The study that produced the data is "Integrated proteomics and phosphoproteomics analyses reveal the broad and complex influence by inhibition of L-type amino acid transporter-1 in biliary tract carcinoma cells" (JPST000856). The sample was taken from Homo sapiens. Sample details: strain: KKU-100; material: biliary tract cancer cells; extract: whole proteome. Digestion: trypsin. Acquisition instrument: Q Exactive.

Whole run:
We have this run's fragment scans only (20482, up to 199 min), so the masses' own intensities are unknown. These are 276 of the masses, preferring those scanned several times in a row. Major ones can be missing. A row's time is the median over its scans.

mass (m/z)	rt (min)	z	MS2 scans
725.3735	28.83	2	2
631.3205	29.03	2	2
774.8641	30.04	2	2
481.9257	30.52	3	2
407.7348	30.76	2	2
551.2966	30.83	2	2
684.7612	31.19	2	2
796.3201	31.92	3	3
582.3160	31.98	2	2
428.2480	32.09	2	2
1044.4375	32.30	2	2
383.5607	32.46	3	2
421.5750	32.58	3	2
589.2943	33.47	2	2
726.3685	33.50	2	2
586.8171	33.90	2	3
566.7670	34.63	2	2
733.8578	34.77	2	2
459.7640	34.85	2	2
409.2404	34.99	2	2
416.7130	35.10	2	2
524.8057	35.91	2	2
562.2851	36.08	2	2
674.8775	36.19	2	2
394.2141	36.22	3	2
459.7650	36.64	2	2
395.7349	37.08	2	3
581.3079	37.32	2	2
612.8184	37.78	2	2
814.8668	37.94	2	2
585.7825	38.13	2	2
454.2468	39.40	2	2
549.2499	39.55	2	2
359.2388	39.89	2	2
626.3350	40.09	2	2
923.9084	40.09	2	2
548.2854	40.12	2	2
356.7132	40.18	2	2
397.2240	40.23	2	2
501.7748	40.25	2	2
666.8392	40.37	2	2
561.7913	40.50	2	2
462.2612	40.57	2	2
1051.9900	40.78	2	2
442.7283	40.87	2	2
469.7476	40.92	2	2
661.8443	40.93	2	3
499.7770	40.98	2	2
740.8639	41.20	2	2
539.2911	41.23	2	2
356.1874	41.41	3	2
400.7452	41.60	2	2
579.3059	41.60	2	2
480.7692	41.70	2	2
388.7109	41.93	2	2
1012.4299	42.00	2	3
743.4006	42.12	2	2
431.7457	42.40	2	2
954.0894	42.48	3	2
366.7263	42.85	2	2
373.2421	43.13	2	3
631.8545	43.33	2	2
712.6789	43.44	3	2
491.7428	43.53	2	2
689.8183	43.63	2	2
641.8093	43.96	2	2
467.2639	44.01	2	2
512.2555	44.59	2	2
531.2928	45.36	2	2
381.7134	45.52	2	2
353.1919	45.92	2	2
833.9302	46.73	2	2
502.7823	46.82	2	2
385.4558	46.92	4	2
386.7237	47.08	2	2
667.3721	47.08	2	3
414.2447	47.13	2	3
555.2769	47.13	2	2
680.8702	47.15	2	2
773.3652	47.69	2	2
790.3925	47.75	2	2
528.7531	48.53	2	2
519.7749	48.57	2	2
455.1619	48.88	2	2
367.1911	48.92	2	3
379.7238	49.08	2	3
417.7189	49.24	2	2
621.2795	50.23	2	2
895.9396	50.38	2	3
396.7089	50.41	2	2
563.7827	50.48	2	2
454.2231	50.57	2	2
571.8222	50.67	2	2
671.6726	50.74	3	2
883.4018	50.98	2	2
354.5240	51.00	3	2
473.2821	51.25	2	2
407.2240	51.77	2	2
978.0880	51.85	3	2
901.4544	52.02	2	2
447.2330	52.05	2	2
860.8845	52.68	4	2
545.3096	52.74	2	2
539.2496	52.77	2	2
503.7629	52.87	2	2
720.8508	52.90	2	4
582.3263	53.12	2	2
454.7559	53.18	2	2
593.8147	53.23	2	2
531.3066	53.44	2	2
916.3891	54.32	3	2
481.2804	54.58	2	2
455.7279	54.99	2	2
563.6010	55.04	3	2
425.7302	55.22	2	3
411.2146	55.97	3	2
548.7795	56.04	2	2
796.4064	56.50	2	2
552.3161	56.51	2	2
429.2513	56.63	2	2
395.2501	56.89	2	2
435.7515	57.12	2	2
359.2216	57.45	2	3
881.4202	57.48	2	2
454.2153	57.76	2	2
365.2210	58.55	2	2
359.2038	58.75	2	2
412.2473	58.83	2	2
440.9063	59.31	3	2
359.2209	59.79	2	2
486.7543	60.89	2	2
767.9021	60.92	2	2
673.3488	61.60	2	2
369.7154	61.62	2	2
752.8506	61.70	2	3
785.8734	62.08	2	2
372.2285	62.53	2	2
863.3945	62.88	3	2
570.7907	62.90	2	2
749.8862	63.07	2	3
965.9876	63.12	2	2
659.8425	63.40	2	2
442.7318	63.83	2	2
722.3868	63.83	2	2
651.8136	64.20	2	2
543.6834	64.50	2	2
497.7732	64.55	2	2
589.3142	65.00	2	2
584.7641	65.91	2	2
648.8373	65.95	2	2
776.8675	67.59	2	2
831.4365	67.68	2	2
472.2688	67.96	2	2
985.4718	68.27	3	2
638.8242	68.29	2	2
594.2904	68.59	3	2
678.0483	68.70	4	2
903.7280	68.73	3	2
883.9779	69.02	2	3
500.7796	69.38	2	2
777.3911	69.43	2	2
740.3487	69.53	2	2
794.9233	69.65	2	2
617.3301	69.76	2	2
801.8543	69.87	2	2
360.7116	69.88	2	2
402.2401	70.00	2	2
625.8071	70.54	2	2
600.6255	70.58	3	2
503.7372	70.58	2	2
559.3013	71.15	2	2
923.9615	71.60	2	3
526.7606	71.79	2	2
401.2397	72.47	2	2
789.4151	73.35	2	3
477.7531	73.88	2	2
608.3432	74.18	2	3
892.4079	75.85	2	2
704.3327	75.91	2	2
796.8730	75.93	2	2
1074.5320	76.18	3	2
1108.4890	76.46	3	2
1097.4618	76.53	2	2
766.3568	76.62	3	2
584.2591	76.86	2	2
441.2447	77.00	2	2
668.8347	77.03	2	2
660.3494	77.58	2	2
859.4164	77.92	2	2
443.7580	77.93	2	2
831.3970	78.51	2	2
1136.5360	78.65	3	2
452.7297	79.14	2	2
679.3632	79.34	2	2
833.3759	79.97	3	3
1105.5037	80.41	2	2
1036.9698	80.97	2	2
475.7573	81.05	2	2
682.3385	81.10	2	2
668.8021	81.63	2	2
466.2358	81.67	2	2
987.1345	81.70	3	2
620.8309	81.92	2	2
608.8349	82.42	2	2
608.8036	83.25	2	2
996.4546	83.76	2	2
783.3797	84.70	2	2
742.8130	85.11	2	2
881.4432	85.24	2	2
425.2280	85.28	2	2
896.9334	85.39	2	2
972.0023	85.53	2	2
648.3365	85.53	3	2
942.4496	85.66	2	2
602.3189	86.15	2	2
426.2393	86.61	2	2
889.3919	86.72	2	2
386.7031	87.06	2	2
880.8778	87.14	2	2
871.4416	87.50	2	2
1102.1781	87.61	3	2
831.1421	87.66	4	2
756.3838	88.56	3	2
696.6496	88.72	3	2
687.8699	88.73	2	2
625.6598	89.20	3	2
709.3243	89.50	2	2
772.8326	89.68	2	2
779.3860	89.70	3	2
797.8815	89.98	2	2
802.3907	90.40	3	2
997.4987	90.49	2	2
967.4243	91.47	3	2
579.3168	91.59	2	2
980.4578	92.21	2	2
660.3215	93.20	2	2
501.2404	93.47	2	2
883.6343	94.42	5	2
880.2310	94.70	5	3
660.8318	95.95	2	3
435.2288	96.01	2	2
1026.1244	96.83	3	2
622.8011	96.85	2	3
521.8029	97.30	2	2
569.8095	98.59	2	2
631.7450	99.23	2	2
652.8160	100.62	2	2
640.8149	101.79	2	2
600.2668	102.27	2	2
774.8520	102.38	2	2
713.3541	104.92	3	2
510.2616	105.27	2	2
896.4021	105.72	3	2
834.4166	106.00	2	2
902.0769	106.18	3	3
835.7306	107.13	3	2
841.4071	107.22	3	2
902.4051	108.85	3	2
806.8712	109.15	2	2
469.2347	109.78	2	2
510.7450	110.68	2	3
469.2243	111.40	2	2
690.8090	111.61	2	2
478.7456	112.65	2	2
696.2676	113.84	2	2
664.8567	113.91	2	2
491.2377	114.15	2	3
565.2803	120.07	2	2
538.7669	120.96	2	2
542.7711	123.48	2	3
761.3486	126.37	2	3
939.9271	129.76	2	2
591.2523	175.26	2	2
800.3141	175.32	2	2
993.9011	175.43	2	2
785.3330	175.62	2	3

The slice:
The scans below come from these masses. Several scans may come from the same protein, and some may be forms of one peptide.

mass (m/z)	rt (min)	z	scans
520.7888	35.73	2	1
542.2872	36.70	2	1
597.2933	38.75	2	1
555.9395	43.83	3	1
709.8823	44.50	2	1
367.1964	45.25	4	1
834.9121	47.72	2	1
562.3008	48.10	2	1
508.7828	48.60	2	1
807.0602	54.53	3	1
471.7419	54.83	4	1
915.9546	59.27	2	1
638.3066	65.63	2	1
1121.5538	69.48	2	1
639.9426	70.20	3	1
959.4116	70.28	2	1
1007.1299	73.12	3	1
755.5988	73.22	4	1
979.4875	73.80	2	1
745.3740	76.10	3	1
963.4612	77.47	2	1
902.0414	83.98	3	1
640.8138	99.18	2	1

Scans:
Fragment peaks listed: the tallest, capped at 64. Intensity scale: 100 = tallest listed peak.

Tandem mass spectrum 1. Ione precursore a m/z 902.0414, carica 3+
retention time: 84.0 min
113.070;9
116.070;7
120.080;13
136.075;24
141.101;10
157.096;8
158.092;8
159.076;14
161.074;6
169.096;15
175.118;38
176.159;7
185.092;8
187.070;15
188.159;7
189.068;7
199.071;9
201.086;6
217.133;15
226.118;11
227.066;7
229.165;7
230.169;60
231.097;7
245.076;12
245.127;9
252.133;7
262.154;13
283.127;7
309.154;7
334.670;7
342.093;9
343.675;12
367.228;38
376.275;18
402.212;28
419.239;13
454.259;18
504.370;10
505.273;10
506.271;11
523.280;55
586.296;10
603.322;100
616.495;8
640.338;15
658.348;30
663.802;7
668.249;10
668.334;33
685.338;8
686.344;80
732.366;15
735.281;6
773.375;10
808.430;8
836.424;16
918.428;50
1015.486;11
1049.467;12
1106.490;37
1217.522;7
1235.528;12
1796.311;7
Possible sequences:
1. (tmt)-HSS(ph)YPAGTEDDEGMGEEPSPFR 95%
Interpreted peaks: 120.080 is immonium F, 136.075 is immonium Y, 141.101 is int PA-CO, 157.096 is int PS-CO, 158.092 is y1-NH3, 159.076 is int GT, 161.074 is int GM-CO, 169.096 is int PA, 175.118 is y1, 185.092 is int PS, 187.070 is int EG, 189.068 is int GM, 226.118 is int PAG, 227.066 is int ED-H2O, 230.169 is intact tag, 231.097 is int TE, 245.076 is int ED, 245.127 is y4-NH3^2, 343.675 is b4-H3PO4^2, 367.228 is b1, 402.212 is y3-NH3, 419.239 is y3, 454.259 is b2, 506.271 is y4, 523.280 is b3-H3PO4, 586.296 is y5-NH3, 603.322 is y5, 686.344 is b4-H3PO4, 732.366 is y6, 918.428 is y8, 1049.467 is y9, 1106.490 is y10, 1217.522 is y11-H2O, 1235.528 is y11

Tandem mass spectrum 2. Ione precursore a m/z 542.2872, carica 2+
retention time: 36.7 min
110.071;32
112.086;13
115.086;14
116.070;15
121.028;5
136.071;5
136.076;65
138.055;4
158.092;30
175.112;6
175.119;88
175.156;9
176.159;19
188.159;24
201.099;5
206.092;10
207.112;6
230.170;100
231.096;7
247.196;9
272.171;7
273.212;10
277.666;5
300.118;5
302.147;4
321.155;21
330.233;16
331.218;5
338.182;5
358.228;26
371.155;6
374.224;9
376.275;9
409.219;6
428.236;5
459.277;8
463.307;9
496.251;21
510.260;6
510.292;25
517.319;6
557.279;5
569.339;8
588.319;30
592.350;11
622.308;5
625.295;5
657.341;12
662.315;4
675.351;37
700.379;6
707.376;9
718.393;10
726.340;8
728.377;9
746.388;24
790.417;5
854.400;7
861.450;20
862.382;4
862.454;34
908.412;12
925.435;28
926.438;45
Possible sequences:
1. (tmt)-QTESAYR 99%
Interpreted peaks: 112.086 is immonium R-NH3, 136.076 is immonium Y, 158.092 is y1-NH3, 175.119 is y1, 230.170 is intact tag, 231.096 is int TE, 321.155 is y2-NH3, 330.233 is a1, 338.182 is y2, 358.228 is b1, 409.219 is y3, 459.277 is b2, 496.251 is y4, 588.319 is b3, 625.295 is y5, 657.341 is b4-H2O, 675.351 is b4, 718.393 is a5, 726.340 is y6, 728.377 is b5-H2O, 746.388 is b5

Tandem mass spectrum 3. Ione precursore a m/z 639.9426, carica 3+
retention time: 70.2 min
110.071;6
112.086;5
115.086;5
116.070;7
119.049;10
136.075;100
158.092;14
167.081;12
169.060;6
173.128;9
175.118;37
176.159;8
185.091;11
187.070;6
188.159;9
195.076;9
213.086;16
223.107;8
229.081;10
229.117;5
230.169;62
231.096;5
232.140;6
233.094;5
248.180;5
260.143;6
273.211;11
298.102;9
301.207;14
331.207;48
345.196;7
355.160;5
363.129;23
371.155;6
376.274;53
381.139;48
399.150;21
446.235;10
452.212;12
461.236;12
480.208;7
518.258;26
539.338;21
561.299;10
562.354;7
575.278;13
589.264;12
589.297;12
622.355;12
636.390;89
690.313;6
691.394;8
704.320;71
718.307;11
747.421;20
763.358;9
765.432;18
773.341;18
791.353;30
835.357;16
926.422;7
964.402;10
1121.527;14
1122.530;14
Possible sequences:
1. (tmt)-AC(cam)GADSYEMEEDGVR 99%
Interpreted peaks: 112.086 is immonium R-NH3, 136.075 is immonium Y, 158.092 is y1-NH3, 175.118 is y1, 230.169 is intact tag, 273.211 is a1, 301.207 is b1, 331.207 is y3, 446.235 is y4, 461.236 is b2, 518.258 is b3, 561.299 is a4, 575.278 is y5, 589.297 is b4, 704.320 is b5, 763.358 is a6, 773.341 is b6-H2O, 791.353 is b6, 835.357 is y7, 964.402 is y8

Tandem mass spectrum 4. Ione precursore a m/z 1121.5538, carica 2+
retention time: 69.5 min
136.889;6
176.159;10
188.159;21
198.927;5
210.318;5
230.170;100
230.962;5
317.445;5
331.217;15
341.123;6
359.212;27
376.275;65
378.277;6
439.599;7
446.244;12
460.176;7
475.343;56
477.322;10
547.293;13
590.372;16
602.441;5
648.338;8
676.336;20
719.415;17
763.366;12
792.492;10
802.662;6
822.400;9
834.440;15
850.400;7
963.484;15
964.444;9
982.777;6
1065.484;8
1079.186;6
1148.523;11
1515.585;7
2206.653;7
Possible sequences:
1. (tmt)-ESTESSNTTIEDEDVK(tmt) 99%
Interpreted peaks: 230.170 is intact tag, 331.217 is a1, 359.212 is b1, 376.275 is y1, 446.244 is b2, 475.343 is y2, 547.293 is b3, 590.372 is y3, 648.338 is a4, 676.336 is b4, 719.415 is y4, 763.366 is b5, 822.400 is a6, 834.440 is y5, 850.400 is b6, 963.484 is y6, 964.444 is b7, 1065.484 is b8, 1148.523 is b9-H2O

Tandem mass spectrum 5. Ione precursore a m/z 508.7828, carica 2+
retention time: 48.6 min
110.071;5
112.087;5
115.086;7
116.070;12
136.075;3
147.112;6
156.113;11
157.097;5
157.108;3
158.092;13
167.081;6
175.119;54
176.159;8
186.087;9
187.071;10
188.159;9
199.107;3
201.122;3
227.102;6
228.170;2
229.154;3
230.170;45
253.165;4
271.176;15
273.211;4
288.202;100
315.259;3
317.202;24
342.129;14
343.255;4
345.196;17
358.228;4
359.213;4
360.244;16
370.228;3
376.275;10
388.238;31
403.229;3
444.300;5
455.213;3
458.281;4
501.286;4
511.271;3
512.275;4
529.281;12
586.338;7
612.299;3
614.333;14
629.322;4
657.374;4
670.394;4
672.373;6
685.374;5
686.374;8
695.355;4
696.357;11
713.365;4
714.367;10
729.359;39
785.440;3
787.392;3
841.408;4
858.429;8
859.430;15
Possible sequences:
1. (tmt)-SAPEDLR 95%
Interpreted peaks: 112.087 is immonium R-NH3, 157.108 is y1-H2O, 158.092 is y1-NH3, 175.119 is y1, 199.107 is int PE-CO, 227.102 is int PE, 230.170 is intact tag, 271.176 is y2-NH3, 288.202 is y2, 317.202 is b1, 342.129 is int PED, 360.244 is a2, 370.228 is b2-H2O, 388.238 is b2, 403.229 is y3, 455.213 is int PEDL, 586.338 is a4, 612.299 is y5-NH3, 614.333 is b4, 629.322 is y5, 729.359 is b5

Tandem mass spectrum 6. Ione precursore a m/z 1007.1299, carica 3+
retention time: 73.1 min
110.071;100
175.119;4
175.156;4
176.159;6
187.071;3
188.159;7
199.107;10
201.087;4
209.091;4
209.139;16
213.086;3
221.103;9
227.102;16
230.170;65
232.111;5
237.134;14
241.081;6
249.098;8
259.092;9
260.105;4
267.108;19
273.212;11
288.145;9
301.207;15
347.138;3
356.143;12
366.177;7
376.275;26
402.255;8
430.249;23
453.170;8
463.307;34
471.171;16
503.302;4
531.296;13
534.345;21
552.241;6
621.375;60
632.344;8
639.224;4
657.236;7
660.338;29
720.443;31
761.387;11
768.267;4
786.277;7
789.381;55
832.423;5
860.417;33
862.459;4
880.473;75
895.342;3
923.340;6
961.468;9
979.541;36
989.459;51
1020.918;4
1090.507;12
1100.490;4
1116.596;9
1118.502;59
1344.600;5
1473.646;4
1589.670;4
Possible sequences:
1. (tmt)-AETEEAEEPEEDGEEHVC(cam)VSASK(tmt) 99%
Interpreted peaks: 110.071 is immonium H, 187.071 is int GE, 199.107 is int EP-CO, 201.087 is int EA, 209.091 is int EP-H2O, 209.139 is int HV-CO, 227.102 is int EP, 230.170 is intact tag, 232.111 is int VC(cam)-CO, 237.134 is int HV, 241.081 is int EE-H2O, 249.098 is int EH-H2O, 259.092 is int EE, 260.105 is int VC(cam), 267.108 is int EH, 273.212 is a1, 301.207 is b1, 347.138 is int C(cam)VS, 356.143 is int EEP, 366.177 is int EHV, 376.275 is y1, 402.255 is a2, 430.249 is b2, 453.170 is int GEEH, 463.307 is y2, 471.171 is int PEED, 503.302 is a3, 531.296 is b3, 534.345 is y3, 621.375 is y4, 632.344 is a4, 657.236 is int PEEDGE, 660.338 is b4, 720.443 is y5, 761.387 is a5, 789.381 is b5, 832.423 is a6, 860.417 is b6, 862.459 is y6-H2O, 880.473 is y6, 961.468 is a7, 979.541 is y7, 989.459 is b7, 1020.918 is b16^2, 1090.507 is a8, 1100.490 is b8-H2O, 1116.596 is y8, 1118.502 is b8, 1344.600 is b10, 1473.646 is b11

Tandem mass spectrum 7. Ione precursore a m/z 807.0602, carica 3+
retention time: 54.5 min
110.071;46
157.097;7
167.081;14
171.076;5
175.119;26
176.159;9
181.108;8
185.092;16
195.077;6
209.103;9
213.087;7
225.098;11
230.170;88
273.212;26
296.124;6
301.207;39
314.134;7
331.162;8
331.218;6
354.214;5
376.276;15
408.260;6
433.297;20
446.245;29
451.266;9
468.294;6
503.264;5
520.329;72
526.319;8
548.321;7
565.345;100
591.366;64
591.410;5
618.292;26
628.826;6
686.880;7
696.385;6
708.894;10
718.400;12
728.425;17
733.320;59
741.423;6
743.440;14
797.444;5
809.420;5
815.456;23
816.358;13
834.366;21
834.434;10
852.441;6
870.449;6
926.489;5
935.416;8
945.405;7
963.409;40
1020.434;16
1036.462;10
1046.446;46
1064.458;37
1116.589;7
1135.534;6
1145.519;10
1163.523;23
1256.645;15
Possible sequences:
1. (tmt)-TDGDDTETVPSEQSHASGK(tmt) 99%
Interpreted peaks: 110.071 is immonium H, 157.097 is int PS-CO, 167.081 is int PS-H2O, 181.108 is int HA-CO, 185.092 is int PS, 209.103 is int HA, 225.098 is int SH, 230.170 is intact tag, 296.124 is int PSE-H2O, 314.134 is int PSE, 331.218 is b1, 376.276 is y1, 433.297 is y2, 446.245 is b2, 503.264 is b3, 520.329 is y3, 591.366 is y4, 618.292 is b4, 628.826 is y10^2, 728.425 is y5, 733.320 is b5, 797.444 is y6-H2O, 815.456 is y6, 816.358 is b6-H2O, 834.366 is b6, 926.489 is y7-NH3, 935.416 is a7, 945.405 is b7-H2O, 963.409 is b7, 1036.462 is y18-NH3^2, 1046.446 is b8-H2O, 1064.458 is b8, 1135.534 is a9, 1145.519 is b9-H2O, 1163.523 is b9, 1256.645 is y10

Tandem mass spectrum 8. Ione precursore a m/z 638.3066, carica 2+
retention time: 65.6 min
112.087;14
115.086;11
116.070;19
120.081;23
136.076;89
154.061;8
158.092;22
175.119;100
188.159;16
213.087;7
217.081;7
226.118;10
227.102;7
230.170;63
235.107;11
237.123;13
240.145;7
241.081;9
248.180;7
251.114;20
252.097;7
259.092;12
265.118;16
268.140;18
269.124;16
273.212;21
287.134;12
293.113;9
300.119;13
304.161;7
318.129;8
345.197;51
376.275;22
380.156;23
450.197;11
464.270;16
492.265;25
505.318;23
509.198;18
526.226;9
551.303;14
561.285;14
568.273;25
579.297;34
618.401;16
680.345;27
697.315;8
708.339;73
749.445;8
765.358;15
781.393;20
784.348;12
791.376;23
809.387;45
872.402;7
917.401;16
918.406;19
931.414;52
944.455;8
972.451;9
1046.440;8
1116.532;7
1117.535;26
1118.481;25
Possible sequences:
1. (tmt)-DFSETYER 99%
Interpreted peaks: 112.087 is immonium R-NH3, 120.081 is immonium F, 136.076 is immonium Y, 158.092 is y1-NH3, 175.119 is y1, 217.081 is int SE, 230.170 is intact tag, 235.107 is int FS, 237.123 is int TY-CO, 265.118 is int TY, 287.134 is y2-NH3, 293.113 is int YE, 300.119 is int SET-H2O, 304.161 is y2, 318.129 is int SET, 345.197 is b1, 450.197 is y3-NH3, 464.270 is a2, 492.265 is b2, 551.303 is a3, 561.285 is b3-H2O, 568.273 is y4, 579.297 is b3, 680.345 is a4, 697.315 is y5, 708.339 is b4, 781.393 is a5, 784.348 is y6, 791.376 is b5-H2O, 809.387 is b5, 931.414 is y7, 944.455 is a6, 972.451 is b6

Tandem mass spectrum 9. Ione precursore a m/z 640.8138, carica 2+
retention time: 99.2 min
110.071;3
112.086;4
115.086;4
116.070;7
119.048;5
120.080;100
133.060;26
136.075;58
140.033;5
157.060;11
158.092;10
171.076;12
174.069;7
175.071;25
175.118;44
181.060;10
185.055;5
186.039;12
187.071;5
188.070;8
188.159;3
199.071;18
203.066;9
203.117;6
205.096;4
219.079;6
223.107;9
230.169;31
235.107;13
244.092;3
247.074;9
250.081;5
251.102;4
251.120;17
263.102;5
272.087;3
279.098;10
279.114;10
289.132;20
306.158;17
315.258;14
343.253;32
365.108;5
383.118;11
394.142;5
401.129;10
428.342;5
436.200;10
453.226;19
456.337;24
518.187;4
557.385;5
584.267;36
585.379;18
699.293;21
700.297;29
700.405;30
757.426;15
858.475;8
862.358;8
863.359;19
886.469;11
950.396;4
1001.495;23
Possible sequences:
1. (tmt)-LLEDGEDFN 99%
Interpreted peaks: 120.080 is immonium F, 133.060 is y1, 230.169 is intact tag, 263.102 is y2-NH3, 315.258 is a1, 343.253 is b1, 428.342 is a2, 456.337 is b2, 557.385 is a3, 585.379 is b3, 700.405 is b4, 757.426 is b5, 858.475 is a6, 886.469 is b6, 1001.495 is b7

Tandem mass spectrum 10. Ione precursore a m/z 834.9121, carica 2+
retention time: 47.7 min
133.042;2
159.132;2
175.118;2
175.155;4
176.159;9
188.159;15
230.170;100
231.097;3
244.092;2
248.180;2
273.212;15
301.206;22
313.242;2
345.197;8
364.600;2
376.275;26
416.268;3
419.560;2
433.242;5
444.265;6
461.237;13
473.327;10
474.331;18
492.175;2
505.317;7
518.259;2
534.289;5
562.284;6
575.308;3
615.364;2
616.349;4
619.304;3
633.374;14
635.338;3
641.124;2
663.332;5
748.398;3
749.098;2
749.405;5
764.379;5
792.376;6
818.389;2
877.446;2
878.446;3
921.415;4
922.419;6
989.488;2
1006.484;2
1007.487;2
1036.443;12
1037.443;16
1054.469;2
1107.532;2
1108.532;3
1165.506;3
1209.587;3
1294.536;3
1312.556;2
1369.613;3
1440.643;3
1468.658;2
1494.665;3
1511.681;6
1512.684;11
Possible sequences:
1. (tmt)-AC(cam)TTEEDQEK(tmt) 99%
Interpreted peaks: 133.042 is immonium C(cam), 230.170 is intact tag, 273.212 is a1, 301.206 is b1, 376.275 is y1, 433.242 is a2, 461.237 is b2, 492.175 is int C(cam)TTE, 505.317 is y2, 534.289 is a3, 562.284 is b3, 615.364 is y3-H2O, 616.349 is y3-NH3, 633.374 is y3, 635.338 is a4, 663.332 is b4, 748.398 is y4, 764.379 is a5, 792.376 is b5, 877.446 is y5, 921.415 is b6, 1006.484 is y6, 1007.487 is y6 isotope, 1036.443 is b7, 1107.532 is y7, 1108.532 is y7 isotope

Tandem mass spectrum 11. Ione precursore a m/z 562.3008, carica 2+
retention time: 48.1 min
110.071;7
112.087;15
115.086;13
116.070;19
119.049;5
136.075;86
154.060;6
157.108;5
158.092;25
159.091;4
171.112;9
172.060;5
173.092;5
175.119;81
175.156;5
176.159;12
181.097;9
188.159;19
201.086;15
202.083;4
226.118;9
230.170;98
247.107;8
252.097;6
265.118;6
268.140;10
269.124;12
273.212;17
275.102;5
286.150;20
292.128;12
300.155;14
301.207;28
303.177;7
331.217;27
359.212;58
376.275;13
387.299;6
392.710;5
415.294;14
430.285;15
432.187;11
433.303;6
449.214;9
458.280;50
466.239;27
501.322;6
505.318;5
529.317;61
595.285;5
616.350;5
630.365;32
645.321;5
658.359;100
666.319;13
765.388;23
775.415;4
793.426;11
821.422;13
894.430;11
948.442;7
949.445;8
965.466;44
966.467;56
Possible sequences:
1. (tmt)-EVAEYQR 99%
Interpreted peaks: 112.087 is immonium R-NH3, 136.075 is immonium Y, 157.108 is y1-H2O, 158.092 is y1-NH3, 171.112 is int VA, 173.092 is int AE-CO, 175.119 is y1, 201.086 is int AE, 230.170 is intact tag, 286.150 is y2-NH3, 292.128 is int YQ, 300.155 is int VAE, 303.177 is y2, 331.217 is a1, 359.212 is b1, 430.285 is a2, 449.214 is y3-NH3, 458.280 is b2, 466.239 is y3, 501.322 is a3, 529.317 is b3, 595.285 is y4, 630.365 is a4, 658.359 is b4, 666.319 is y5, 765.388 is y6, 793.426 is a5, 821.422 is b5

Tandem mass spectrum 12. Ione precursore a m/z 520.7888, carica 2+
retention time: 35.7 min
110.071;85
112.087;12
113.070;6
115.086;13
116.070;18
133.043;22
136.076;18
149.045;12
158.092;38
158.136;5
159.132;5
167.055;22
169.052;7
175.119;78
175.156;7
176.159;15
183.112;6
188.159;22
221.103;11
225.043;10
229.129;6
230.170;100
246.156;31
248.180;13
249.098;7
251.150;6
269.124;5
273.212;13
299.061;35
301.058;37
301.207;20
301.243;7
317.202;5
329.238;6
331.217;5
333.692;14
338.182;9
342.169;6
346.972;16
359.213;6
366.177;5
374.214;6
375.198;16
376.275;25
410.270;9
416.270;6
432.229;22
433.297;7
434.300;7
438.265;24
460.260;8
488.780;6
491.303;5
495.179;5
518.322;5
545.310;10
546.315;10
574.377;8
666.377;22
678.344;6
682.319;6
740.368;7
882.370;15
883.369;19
Possible sequences:
1. (tmt)-AHLDEAR 98%
Interpreted peaks: 110.071 is immonium H, 112.087 is immonium R-NH3, 158.092 is y1-NH3, 175.119 is y1, 229.129 is y2-NH3, 230.170 is intact tag, 246.156 is y2, 273.212 is a1, 301.207 is b1, 333.692 is b4^2, 366.177 is int HLD, 375.198 is y3, 410.270 is a2, 438.265 is b2, 666.377 is b4, 740.368 is y6

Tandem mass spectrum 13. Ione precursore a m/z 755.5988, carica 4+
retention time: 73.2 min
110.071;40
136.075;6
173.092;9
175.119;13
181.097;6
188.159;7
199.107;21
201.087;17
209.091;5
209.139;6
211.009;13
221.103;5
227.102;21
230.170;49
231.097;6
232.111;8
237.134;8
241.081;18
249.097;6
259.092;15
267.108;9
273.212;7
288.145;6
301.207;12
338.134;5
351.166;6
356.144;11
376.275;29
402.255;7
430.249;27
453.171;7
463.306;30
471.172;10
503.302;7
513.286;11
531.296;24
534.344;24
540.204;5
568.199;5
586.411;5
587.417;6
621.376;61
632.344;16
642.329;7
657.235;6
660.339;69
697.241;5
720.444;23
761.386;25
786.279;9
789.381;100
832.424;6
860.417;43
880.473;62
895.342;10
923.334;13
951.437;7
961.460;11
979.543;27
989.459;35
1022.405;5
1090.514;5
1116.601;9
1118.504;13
Same neutral mass as scan 6, in a different charge state and at about the same time. Shared peaks include scan 6's y1, y2, y3, y4, y5, y6, y7 and y8.
Possible sequences:
1. (tmt)-AETEEAEEPEEDGEEHVC(cam)VSASK(tmt) 99%
Interpreted peaks: 110.071 is immonium H, 173.092 is int EA-CO, 199.107 is int EP-CO, 201.087 is int EA, 209.091 is int EP-H2O, 209.139 is int HV-CO, 227.102 is int EP, 230.170 is intact tag, 231.097 is int ET, 237.134 is int HV, 241.081 is int EE-H2O, 249.097 is int EH-H2O, 259.092 is int EE, 267.108 is int EH, 273.212 is a1, 301.207 is b1, 338.134 is int EEP-H2O, 356.144 is int EEP, 376.275 is y1, 402.255 is a2, 430.249 is b2, 453.171 is int GEEH, 463.306 is y2, 471.172 is int PEED, 503.302 is a3, 513.286 is b3-H2O, 531.296 is b3, 534.344 is y3, 621.376 is y4, 632.344 is a4, 642.329 is b4-H2O, 657.235 is int PEEDGE, 660.339 is b4, 720.444 is y5, 761.386 is a5, 789.381 is b5, 832.424 is a6, 860.417 is b6, 880.473 is y6, 951.437 is y15^2, 961.460 is a7, 979.543 is y7, 989.459 is b7, 1090.514 is a8, 1116.601 is y8, 1118.504 is b8

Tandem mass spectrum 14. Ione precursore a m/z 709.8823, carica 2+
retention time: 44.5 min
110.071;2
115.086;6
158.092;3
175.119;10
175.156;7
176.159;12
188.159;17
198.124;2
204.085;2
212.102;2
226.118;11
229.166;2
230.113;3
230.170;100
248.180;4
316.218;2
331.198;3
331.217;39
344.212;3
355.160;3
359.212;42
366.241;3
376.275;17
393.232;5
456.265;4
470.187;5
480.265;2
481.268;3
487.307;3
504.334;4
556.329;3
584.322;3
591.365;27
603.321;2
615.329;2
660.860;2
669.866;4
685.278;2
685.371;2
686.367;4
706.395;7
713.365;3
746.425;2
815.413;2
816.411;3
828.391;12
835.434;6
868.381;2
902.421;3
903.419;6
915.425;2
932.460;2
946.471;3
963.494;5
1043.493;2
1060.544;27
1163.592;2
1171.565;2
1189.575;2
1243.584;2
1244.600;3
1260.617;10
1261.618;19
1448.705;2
Possible sequences:
1. (tmt)-EPQEDSQK(tmt) 99%
Interpreted peaks: 198.124 is int PQ-CO, 226.118 is int PQ, 230.170 is intact tag, 331.217 is a1, 355.160 is int PQE, 359.212 is b1, 376.275 is y1, 456.265 is b2, 470.187 is int PQED, 487.307 is y2-NH3, 504.334 is y2, 556.329 is a3, 584.322 is b3, 591.365 is y3, 685.278 is int PQEDSQ, 685.371 is a4, 706.395 is y4, 713.365 is b4, 828.391 is b5, 835.434 is y5, 915.425 is b6, 946.471 is y6-NH3, 963.494 is y6, 1060.544 is y7

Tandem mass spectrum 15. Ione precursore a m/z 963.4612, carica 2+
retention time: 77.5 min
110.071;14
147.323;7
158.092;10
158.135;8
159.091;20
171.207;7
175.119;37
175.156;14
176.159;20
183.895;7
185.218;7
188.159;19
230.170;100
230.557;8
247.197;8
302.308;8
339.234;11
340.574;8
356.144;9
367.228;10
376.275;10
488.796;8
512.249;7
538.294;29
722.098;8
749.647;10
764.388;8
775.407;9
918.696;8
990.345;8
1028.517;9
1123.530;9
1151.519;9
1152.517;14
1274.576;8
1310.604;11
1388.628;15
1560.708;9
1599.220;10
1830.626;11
Possible sequences:
1. (tmt)-HGNPEEEEWLTAER 90%
Interpreted peaks: 110.071 is immonium H, 158.092 is y1-NH3, 159.091 is immonium W, 175.119 is y1, 230.170 is intact tag, 339.234 is a1, 356.144 is int PEE, 367.228 is b1, 538.294 is b3, 764.388 is b5, 775.407 is y6, 1151.519 is b8, 1388.628 is y11

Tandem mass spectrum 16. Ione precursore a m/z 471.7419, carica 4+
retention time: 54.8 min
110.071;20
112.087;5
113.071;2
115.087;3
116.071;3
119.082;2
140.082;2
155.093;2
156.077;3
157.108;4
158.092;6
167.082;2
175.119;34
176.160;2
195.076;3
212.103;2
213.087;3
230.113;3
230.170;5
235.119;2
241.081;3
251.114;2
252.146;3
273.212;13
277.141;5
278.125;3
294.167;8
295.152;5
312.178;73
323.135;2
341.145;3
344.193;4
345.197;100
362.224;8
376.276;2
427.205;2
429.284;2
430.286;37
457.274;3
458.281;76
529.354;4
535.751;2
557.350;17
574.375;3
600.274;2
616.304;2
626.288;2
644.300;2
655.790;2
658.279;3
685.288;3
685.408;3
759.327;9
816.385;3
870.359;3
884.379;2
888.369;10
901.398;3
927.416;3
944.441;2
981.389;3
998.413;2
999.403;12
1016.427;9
Possible sequences:
1. (tmt)-DIVQETQREEDHR 99%
Interpreted peaks: 110.071 is immonium H, 112.087 is immonium R-NH3, 157.108 is y1-H2O, 158.092 is y1-NH3, 175.119 is y1, 212.103 is int TQ-H2O, 230.113 is int TQ, 230.170 is intact tag, 294.167 is y2-H2O, 295.152 is y2-NH3, 312.178 is y2, 345.197 is b1, 427.205 is y3, 430.286 is a2, 458.281 is b2, 529.354 is a3, 535.751 is y8^2, 557.350 is b3, 600.274 is y9^2, 655.790 is y10-NH3^2, 685.288 is y5, 685.408 is b4

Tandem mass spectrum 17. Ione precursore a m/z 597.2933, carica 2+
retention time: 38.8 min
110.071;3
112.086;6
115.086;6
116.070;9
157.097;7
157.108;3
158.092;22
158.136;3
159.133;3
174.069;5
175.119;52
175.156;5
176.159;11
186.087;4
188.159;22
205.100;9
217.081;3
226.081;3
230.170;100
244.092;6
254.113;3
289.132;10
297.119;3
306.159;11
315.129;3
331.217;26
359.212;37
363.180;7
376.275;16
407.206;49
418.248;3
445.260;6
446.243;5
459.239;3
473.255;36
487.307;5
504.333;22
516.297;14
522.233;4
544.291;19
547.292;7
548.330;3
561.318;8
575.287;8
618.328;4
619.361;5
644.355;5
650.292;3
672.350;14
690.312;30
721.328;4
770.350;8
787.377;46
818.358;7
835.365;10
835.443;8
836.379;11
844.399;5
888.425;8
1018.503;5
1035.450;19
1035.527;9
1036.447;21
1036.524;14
Possible sequences:
1. (tmt)-ENAQDTMR 99%
Interpreted peaks: 112.086 is immonium R-NH3, 157.108 is y1-H2O, 158.092 is y1-NH3, 175.119 is y1, 186.087 is int NA, 217.081 is int DT, 230.170 is intact tag, 244.092 is int QD, 289.132 is y2-NH3, 306.159 is y2, 315.129 is int AQD, 331.217 is a1, 359.212 is b1, 407.206 is y3, 445.260 is a2, 473.255 is b2, 516.297 is a3, 522.233 is y4, 544.291 is b3, 644.355 is a4, 650.292 is y5, 672.350 is b4, 721.328 is y6, 770.350 is b5-NH3, 787.377 is b5, 835.365 is y7, 888.425 is b6

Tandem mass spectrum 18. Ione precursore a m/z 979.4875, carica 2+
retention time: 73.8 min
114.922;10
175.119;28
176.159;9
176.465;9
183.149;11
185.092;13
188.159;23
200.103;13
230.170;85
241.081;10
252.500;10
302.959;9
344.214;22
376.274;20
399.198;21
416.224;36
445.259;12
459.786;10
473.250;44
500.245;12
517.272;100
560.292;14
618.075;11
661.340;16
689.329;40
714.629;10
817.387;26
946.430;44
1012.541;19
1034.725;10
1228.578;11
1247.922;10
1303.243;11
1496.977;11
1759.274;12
Possible sequences:
1. (tmt)-NESEQEPLLGDTPGSR 99%
Interpreted peaks: 175.119 is y1, 230.170 is intact tag, 344.214 is b1, 399.198 is y4-NH3, 416.224 is y4, 445.259 is a2, 473.250 is b2, 500.245 is y5-NH3, 517.272 is y5, 560.292 is b3, 689.329 is b4, 817.387 is b5, 946.430 is b6, 1012.541 is y10

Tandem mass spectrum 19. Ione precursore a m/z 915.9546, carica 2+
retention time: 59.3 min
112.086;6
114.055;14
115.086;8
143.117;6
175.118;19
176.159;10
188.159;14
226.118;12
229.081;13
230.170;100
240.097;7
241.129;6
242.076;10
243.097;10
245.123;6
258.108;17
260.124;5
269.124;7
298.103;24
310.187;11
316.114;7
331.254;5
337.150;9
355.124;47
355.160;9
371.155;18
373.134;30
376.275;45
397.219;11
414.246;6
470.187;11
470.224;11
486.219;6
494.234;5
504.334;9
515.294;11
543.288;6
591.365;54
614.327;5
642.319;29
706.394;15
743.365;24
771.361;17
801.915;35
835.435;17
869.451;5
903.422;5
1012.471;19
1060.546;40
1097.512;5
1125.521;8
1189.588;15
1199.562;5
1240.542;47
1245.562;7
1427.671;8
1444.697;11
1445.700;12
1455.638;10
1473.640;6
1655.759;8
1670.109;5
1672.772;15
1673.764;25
Against scan 14, this peptide measures about 412.14 Da heavier. The peaks in common include that scan's y1, y2, y3, y4, y5 and y7. Shifted by that mass: scan 14's b1 to 771.361 (b7 here), b4 to 1125.521 (b10 here), b5 to 1240.542 (b11 here).
Possible sequences:
1. (ac)-ADSGLREPQEDSQK(tmt) 99%
Interpreted peaks: 112.086 is immonium R-NH3, 114.055 is b1, 226.118 is int PQ, 229.081 is b2, 230.170 is intact tag, 240.097 is int QE-H2O, 258.108 is int QE, 298.103 is b3-H2O, 316.114 is b3, 337.150 is int EPQ-H2O, 355.124 is b4-H2O, 355.160 is int EPQ, 373.134 is b4, 376.275 is y1, 414.246 is int SGLR, 470.187 is int PQED, 486.219 is b5, 504.334 is y2, 591.365 is y3, 614.327 is a6, 642.319 is b6, 706.394 is y4, 743.365 is a7, 771.361 is b7, 801.915 is y12^2, 835.435 is y5, 1060.546 is y7, 1125.521 is b10, 1189.588 is y8, 1240.542 is b11, 1455.638 is b13

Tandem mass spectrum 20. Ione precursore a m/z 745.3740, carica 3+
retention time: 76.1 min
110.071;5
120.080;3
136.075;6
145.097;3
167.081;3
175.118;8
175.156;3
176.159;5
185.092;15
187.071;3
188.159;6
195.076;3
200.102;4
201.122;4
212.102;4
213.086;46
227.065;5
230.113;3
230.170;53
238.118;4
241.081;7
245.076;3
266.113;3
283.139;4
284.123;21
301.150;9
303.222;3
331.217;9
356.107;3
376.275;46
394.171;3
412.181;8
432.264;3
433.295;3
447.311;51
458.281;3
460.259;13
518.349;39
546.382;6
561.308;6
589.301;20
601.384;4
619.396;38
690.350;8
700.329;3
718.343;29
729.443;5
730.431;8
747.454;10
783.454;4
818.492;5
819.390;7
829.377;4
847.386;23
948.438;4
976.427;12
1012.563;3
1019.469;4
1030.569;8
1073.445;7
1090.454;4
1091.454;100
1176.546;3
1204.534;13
Possible sequences:
1. (tmt)-TEEEEEDLPDAQTAAK(tmt) 99%
Interpreted peaks: 185.092 is int PD-CO, 187.071 is int DA, 200.102 is int AQ, 212.102 is int QT-H2O, 213.086 is int PD, 227.065 is int ED-H2O, 230.113 is int QT, 230.170 is intact tag, 245.076 is int ED, 283.139 is int AQT-H2O, 284.123 is int PDA, 301.150 is int AQT, 303.222 is a1, 331.217 is b1, 376.275 is y1, 412.181 is int PDAQ, 432.264 is a2, 447.311 is y2, 460.259 is b2, 518.349 is y3, 561.308 is a3, 589.301 is b3, 601.384 is y4-H2O, 619.396 is y4, 690.350 is a4, 700.329 is b4-H2O, 718.343 is b4, 729.443 is y5-H2O, 730.431 is y5-NH3, 747.454 is y5, 818.492 is y6, 819.390 is a5, 829.377 is b5-H2O, 847.386 is b5, 948.438 is a6, 976.427 is b6, 1012.563 is y8-H2O, 1030.569 is y8, 1073.445 is b7-H2O, 1091.454 is b7, 1176.546 is a8, 1204.534 is b8

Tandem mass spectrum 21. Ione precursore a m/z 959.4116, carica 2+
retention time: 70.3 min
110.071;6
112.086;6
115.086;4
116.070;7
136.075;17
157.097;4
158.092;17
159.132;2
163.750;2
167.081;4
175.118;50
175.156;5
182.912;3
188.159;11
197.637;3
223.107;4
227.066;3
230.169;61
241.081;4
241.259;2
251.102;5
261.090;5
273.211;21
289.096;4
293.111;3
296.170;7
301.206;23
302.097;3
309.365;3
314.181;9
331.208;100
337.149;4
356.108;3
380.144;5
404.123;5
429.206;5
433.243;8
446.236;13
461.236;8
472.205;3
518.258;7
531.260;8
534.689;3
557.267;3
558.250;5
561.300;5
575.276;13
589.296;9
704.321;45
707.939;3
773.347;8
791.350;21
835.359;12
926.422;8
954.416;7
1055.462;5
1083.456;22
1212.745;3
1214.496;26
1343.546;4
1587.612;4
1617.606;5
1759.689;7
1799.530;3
The same neutral mass as scan 3, at another charge and at about the same time. Shared peaks include that scan's b4, b5, b6, y1, y3, y4, y5 and y7.
Possible sequences:
1. (tmt)-AC(cam)GADSYEMEEDGVR 99%
Interpreted peaks: 112.086 is immonium R-NH3, 136.075 is immonium Y, 157.097 is int GV, 158.092 is y1-NH3, 175.118 is y1, 223.107 is int SY-CO, 230.169 is intact tag, 251.102 is int SY, 261.090 is int EM, 273.211 is a1, 289.096 is int C(cam)GA, 293.111 is int YE, 301.206 is b1, 302.097 is int EDG, 314.181 is y3-NH3, 331.208 is y3, 380.144 is int SYE, 404.123 is int C(cam)GAD, 429.206 is y4-NH3, 433.243 is a2, 446.236 is y4, 461.236 is b2, 518.258 is b3, 557.267 is y5-H2O, 558.250 is y5-NH3, 561.300 is a4, 575.276 is y5, 589.296 is b4, 704.321 is b5, 773.347 is b6-H2O, 791.350 is b6, 835.359 is y7, 926.422 is a7, 954.416 is b7, 1055.462 is a8, 1083.456 is b8, 1214.496 is b9, 1343.546 is b10, 1587.612 is b12, 1617.606 is y14

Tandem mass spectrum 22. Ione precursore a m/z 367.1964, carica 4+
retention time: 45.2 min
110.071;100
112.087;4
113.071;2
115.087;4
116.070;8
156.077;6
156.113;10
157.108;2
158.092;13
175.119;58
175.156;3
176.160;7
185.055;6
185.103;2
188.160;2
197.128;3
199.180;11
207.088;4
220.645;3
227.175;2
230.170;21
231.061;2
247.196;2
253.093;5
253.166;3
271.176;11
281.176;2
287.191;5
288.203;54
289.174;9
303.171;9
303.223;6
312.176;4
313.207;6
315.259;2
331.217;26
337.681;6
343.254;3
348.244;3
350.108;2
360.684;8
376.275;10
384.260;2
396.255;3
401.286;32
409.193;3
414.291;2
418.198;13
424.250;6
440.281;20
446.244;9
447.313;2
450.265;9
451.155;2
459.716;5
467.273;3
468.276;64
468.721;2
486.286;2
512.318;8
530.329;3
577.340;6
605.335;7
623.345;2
Possible sequences:
1. (tmt)-THHN(deam)DTELIR 98%
Interpreted peaks: 110.071 is immonium H, 112.087 is immonium R-NH3, 157.108 is y1-H2O, 158.092 is y1-NH3, 175.119 is y1, 199.180 is int LI-CO, 227.175 is int LI, 230.170 is intact tag, 231.061 is int N(deam)D, 253.093 is int HN(deam), 271.176 is y2-NH3, 288.203 is y2, 303.171 is b3^2, 303.223 is a1, 331.217 is b1, 360.684 is b4^2, 384.260 is y3-NH3, 401.286 is y3, 409.193 is b5-H2O^2, 418.198 is b5^2, 440.281 is a2, 450.265 is b2-H2O, 459.716 is b6-H2O^2, 468.276 is b2, 468.721 is b6^2, 512.318 is y4-H2O, 530.329 is y4, 577.340 is a3, 605.335 is b3

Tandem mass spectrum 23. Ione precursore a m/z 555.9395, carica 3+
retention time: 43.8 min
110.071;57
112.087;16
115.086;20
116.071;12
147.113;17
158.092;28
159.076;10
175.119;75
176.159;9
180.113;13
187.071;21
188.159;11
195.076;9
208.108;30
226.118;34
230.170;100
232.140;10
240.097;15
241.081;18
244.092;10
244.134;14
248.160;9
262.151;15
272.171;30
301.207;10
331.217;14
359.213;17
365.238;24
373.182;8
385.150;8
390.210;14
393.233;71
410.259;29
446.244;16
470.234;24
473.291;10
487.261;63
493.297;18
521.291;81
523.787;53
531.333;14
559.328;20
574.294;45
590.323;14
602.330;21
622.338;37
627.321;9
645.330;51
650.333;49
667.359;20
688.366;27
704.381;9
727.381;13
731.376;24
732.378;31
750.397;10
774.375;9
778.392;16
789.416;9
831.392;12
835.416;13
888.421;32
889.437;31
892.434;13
Possible sequences:
1. (tmt)-YQEQGGEASPQSR 99%
Interpreted peaks: 112.087 is immonium R-NH3, 158.092 is y1-NH3, 159.076 is int AS, 175.119 is y1, 187.071 is int GE, 226.118 is int PQ, 230.170 is intact tag, 244.092 is int GGE, 244.134 is y4^2, 262.151 is y2, 365.238 is a1, 373.182 is y3-NH3, 390.210 is y3, 393.233 is b1, 470.234 is y4-NH3, 487.261 is y4, 493.297 is a2, 521.291 is b2, 574.294 is y5, 622.338 is a3, 627.321 is y6-H2O, 645.330 is y6, 650.333 is b3, 750.397 is a4, 774.375 is y7, 778.392 is b4, 831.392 is y8, 835.416 is b5, 888.421 is y9, 892.434 is b6

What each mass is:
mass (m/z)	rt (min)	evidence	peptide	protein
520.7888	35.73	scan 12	(tmt)-AHLDEAR	RNF20
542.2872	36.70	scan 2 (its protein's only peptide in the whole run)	(tmt)-QTESAYR	CDYL (rests on one peptide)
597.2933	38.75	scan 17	(tmt)-ENAQDTMR	TOR1AIP2
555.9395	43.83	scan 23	(tmt)-YQEQGGEASPQSR	a variant or close relative of DBNL
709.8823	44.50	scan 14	(tmt)-EPQEDSQK(tmt)	TOR1AIP2
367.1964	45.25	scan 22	(tmt)-THHN(deam)DTELIR	GMPS
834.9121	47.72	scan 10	(tmt)-AC(cam)TTEEDQEK(tmt)	GMPS
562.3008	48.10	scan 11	(tmt)-EVAEYQR	PHLDB2
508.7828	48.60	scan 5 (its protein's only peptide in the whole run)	(tmt)-SAPEDLR	STK11IP (rests on one peptide)
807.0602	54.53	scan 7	(tmt)-TDGDDTETVPSEQSHASGK(tmt)	TCF25
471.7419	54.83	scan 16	(tmt)-DIVQETQREEDHR	MISP
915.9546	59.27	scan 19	(ac)-ADSGLREPQEDSQK(tmt)	TOR1AIP2
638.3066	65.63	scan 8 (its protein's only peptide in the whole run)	(tmt)-DFSETYER	HEXIM2 (or a close relative) (rests on one peptide)
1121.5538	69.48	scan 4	(tmt)-ESTESSNTTIEDEDVK(tmt)	CAMK2D
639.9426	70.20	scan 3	(tmt)-AC(cam)GADSYEMEEDGVR	EGFR
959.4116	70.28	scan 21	(tmt)-AC(cam)GADSYEMEEDGVR	EGFR
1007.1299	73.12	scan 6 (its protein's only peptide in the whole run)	(tmt)-AETEEAEEPEEDGEEHVC(cam)VSASK(tmt)	MAP1B (rests on one peptide)
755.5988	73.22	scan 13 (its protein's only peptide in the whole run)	(tmt)-AETEEAEEPEEDGEEHVC(cam)VSASK(tmt)	MAP1B (rests on one peptide)
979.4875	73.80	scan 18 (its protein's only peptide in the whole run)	(tmt)-NESEQEPLLGDTPGSR	MFSD8 (rests on one peptide)
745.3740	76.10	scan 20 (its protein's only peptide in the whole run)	(tmt)-TEEEEEDLPDAQTAAK(tmt)	RGS10 (rests on one peptide)
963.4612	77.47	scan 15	(tmt)-HGNPEEEEWLTAER	USP9X
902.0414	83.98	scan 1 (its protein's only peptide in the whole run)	(tmt)-HSS(ph)YPAGTEDDEGMGEEPSPFR	BAD (rests on one peptide)
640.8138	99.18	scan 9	(tmt)-LLEDGEDFN	KRT18 (or a close relative)

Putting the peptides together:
- Scans 10 and 22: 2 peptides of GMP synthase [glutamine-hydrolyzing] (GMPS, P49915). These scans cover residues 390-399 and 488-497 of its 693 residues.
- Scans 14, 17 and 19: 3 peptides of Torsin-1A-interacting protein 2 (TOR1AIP2, Q8NFQ8). These scans cover residues 2-15 and 201-208 of its 470 residues.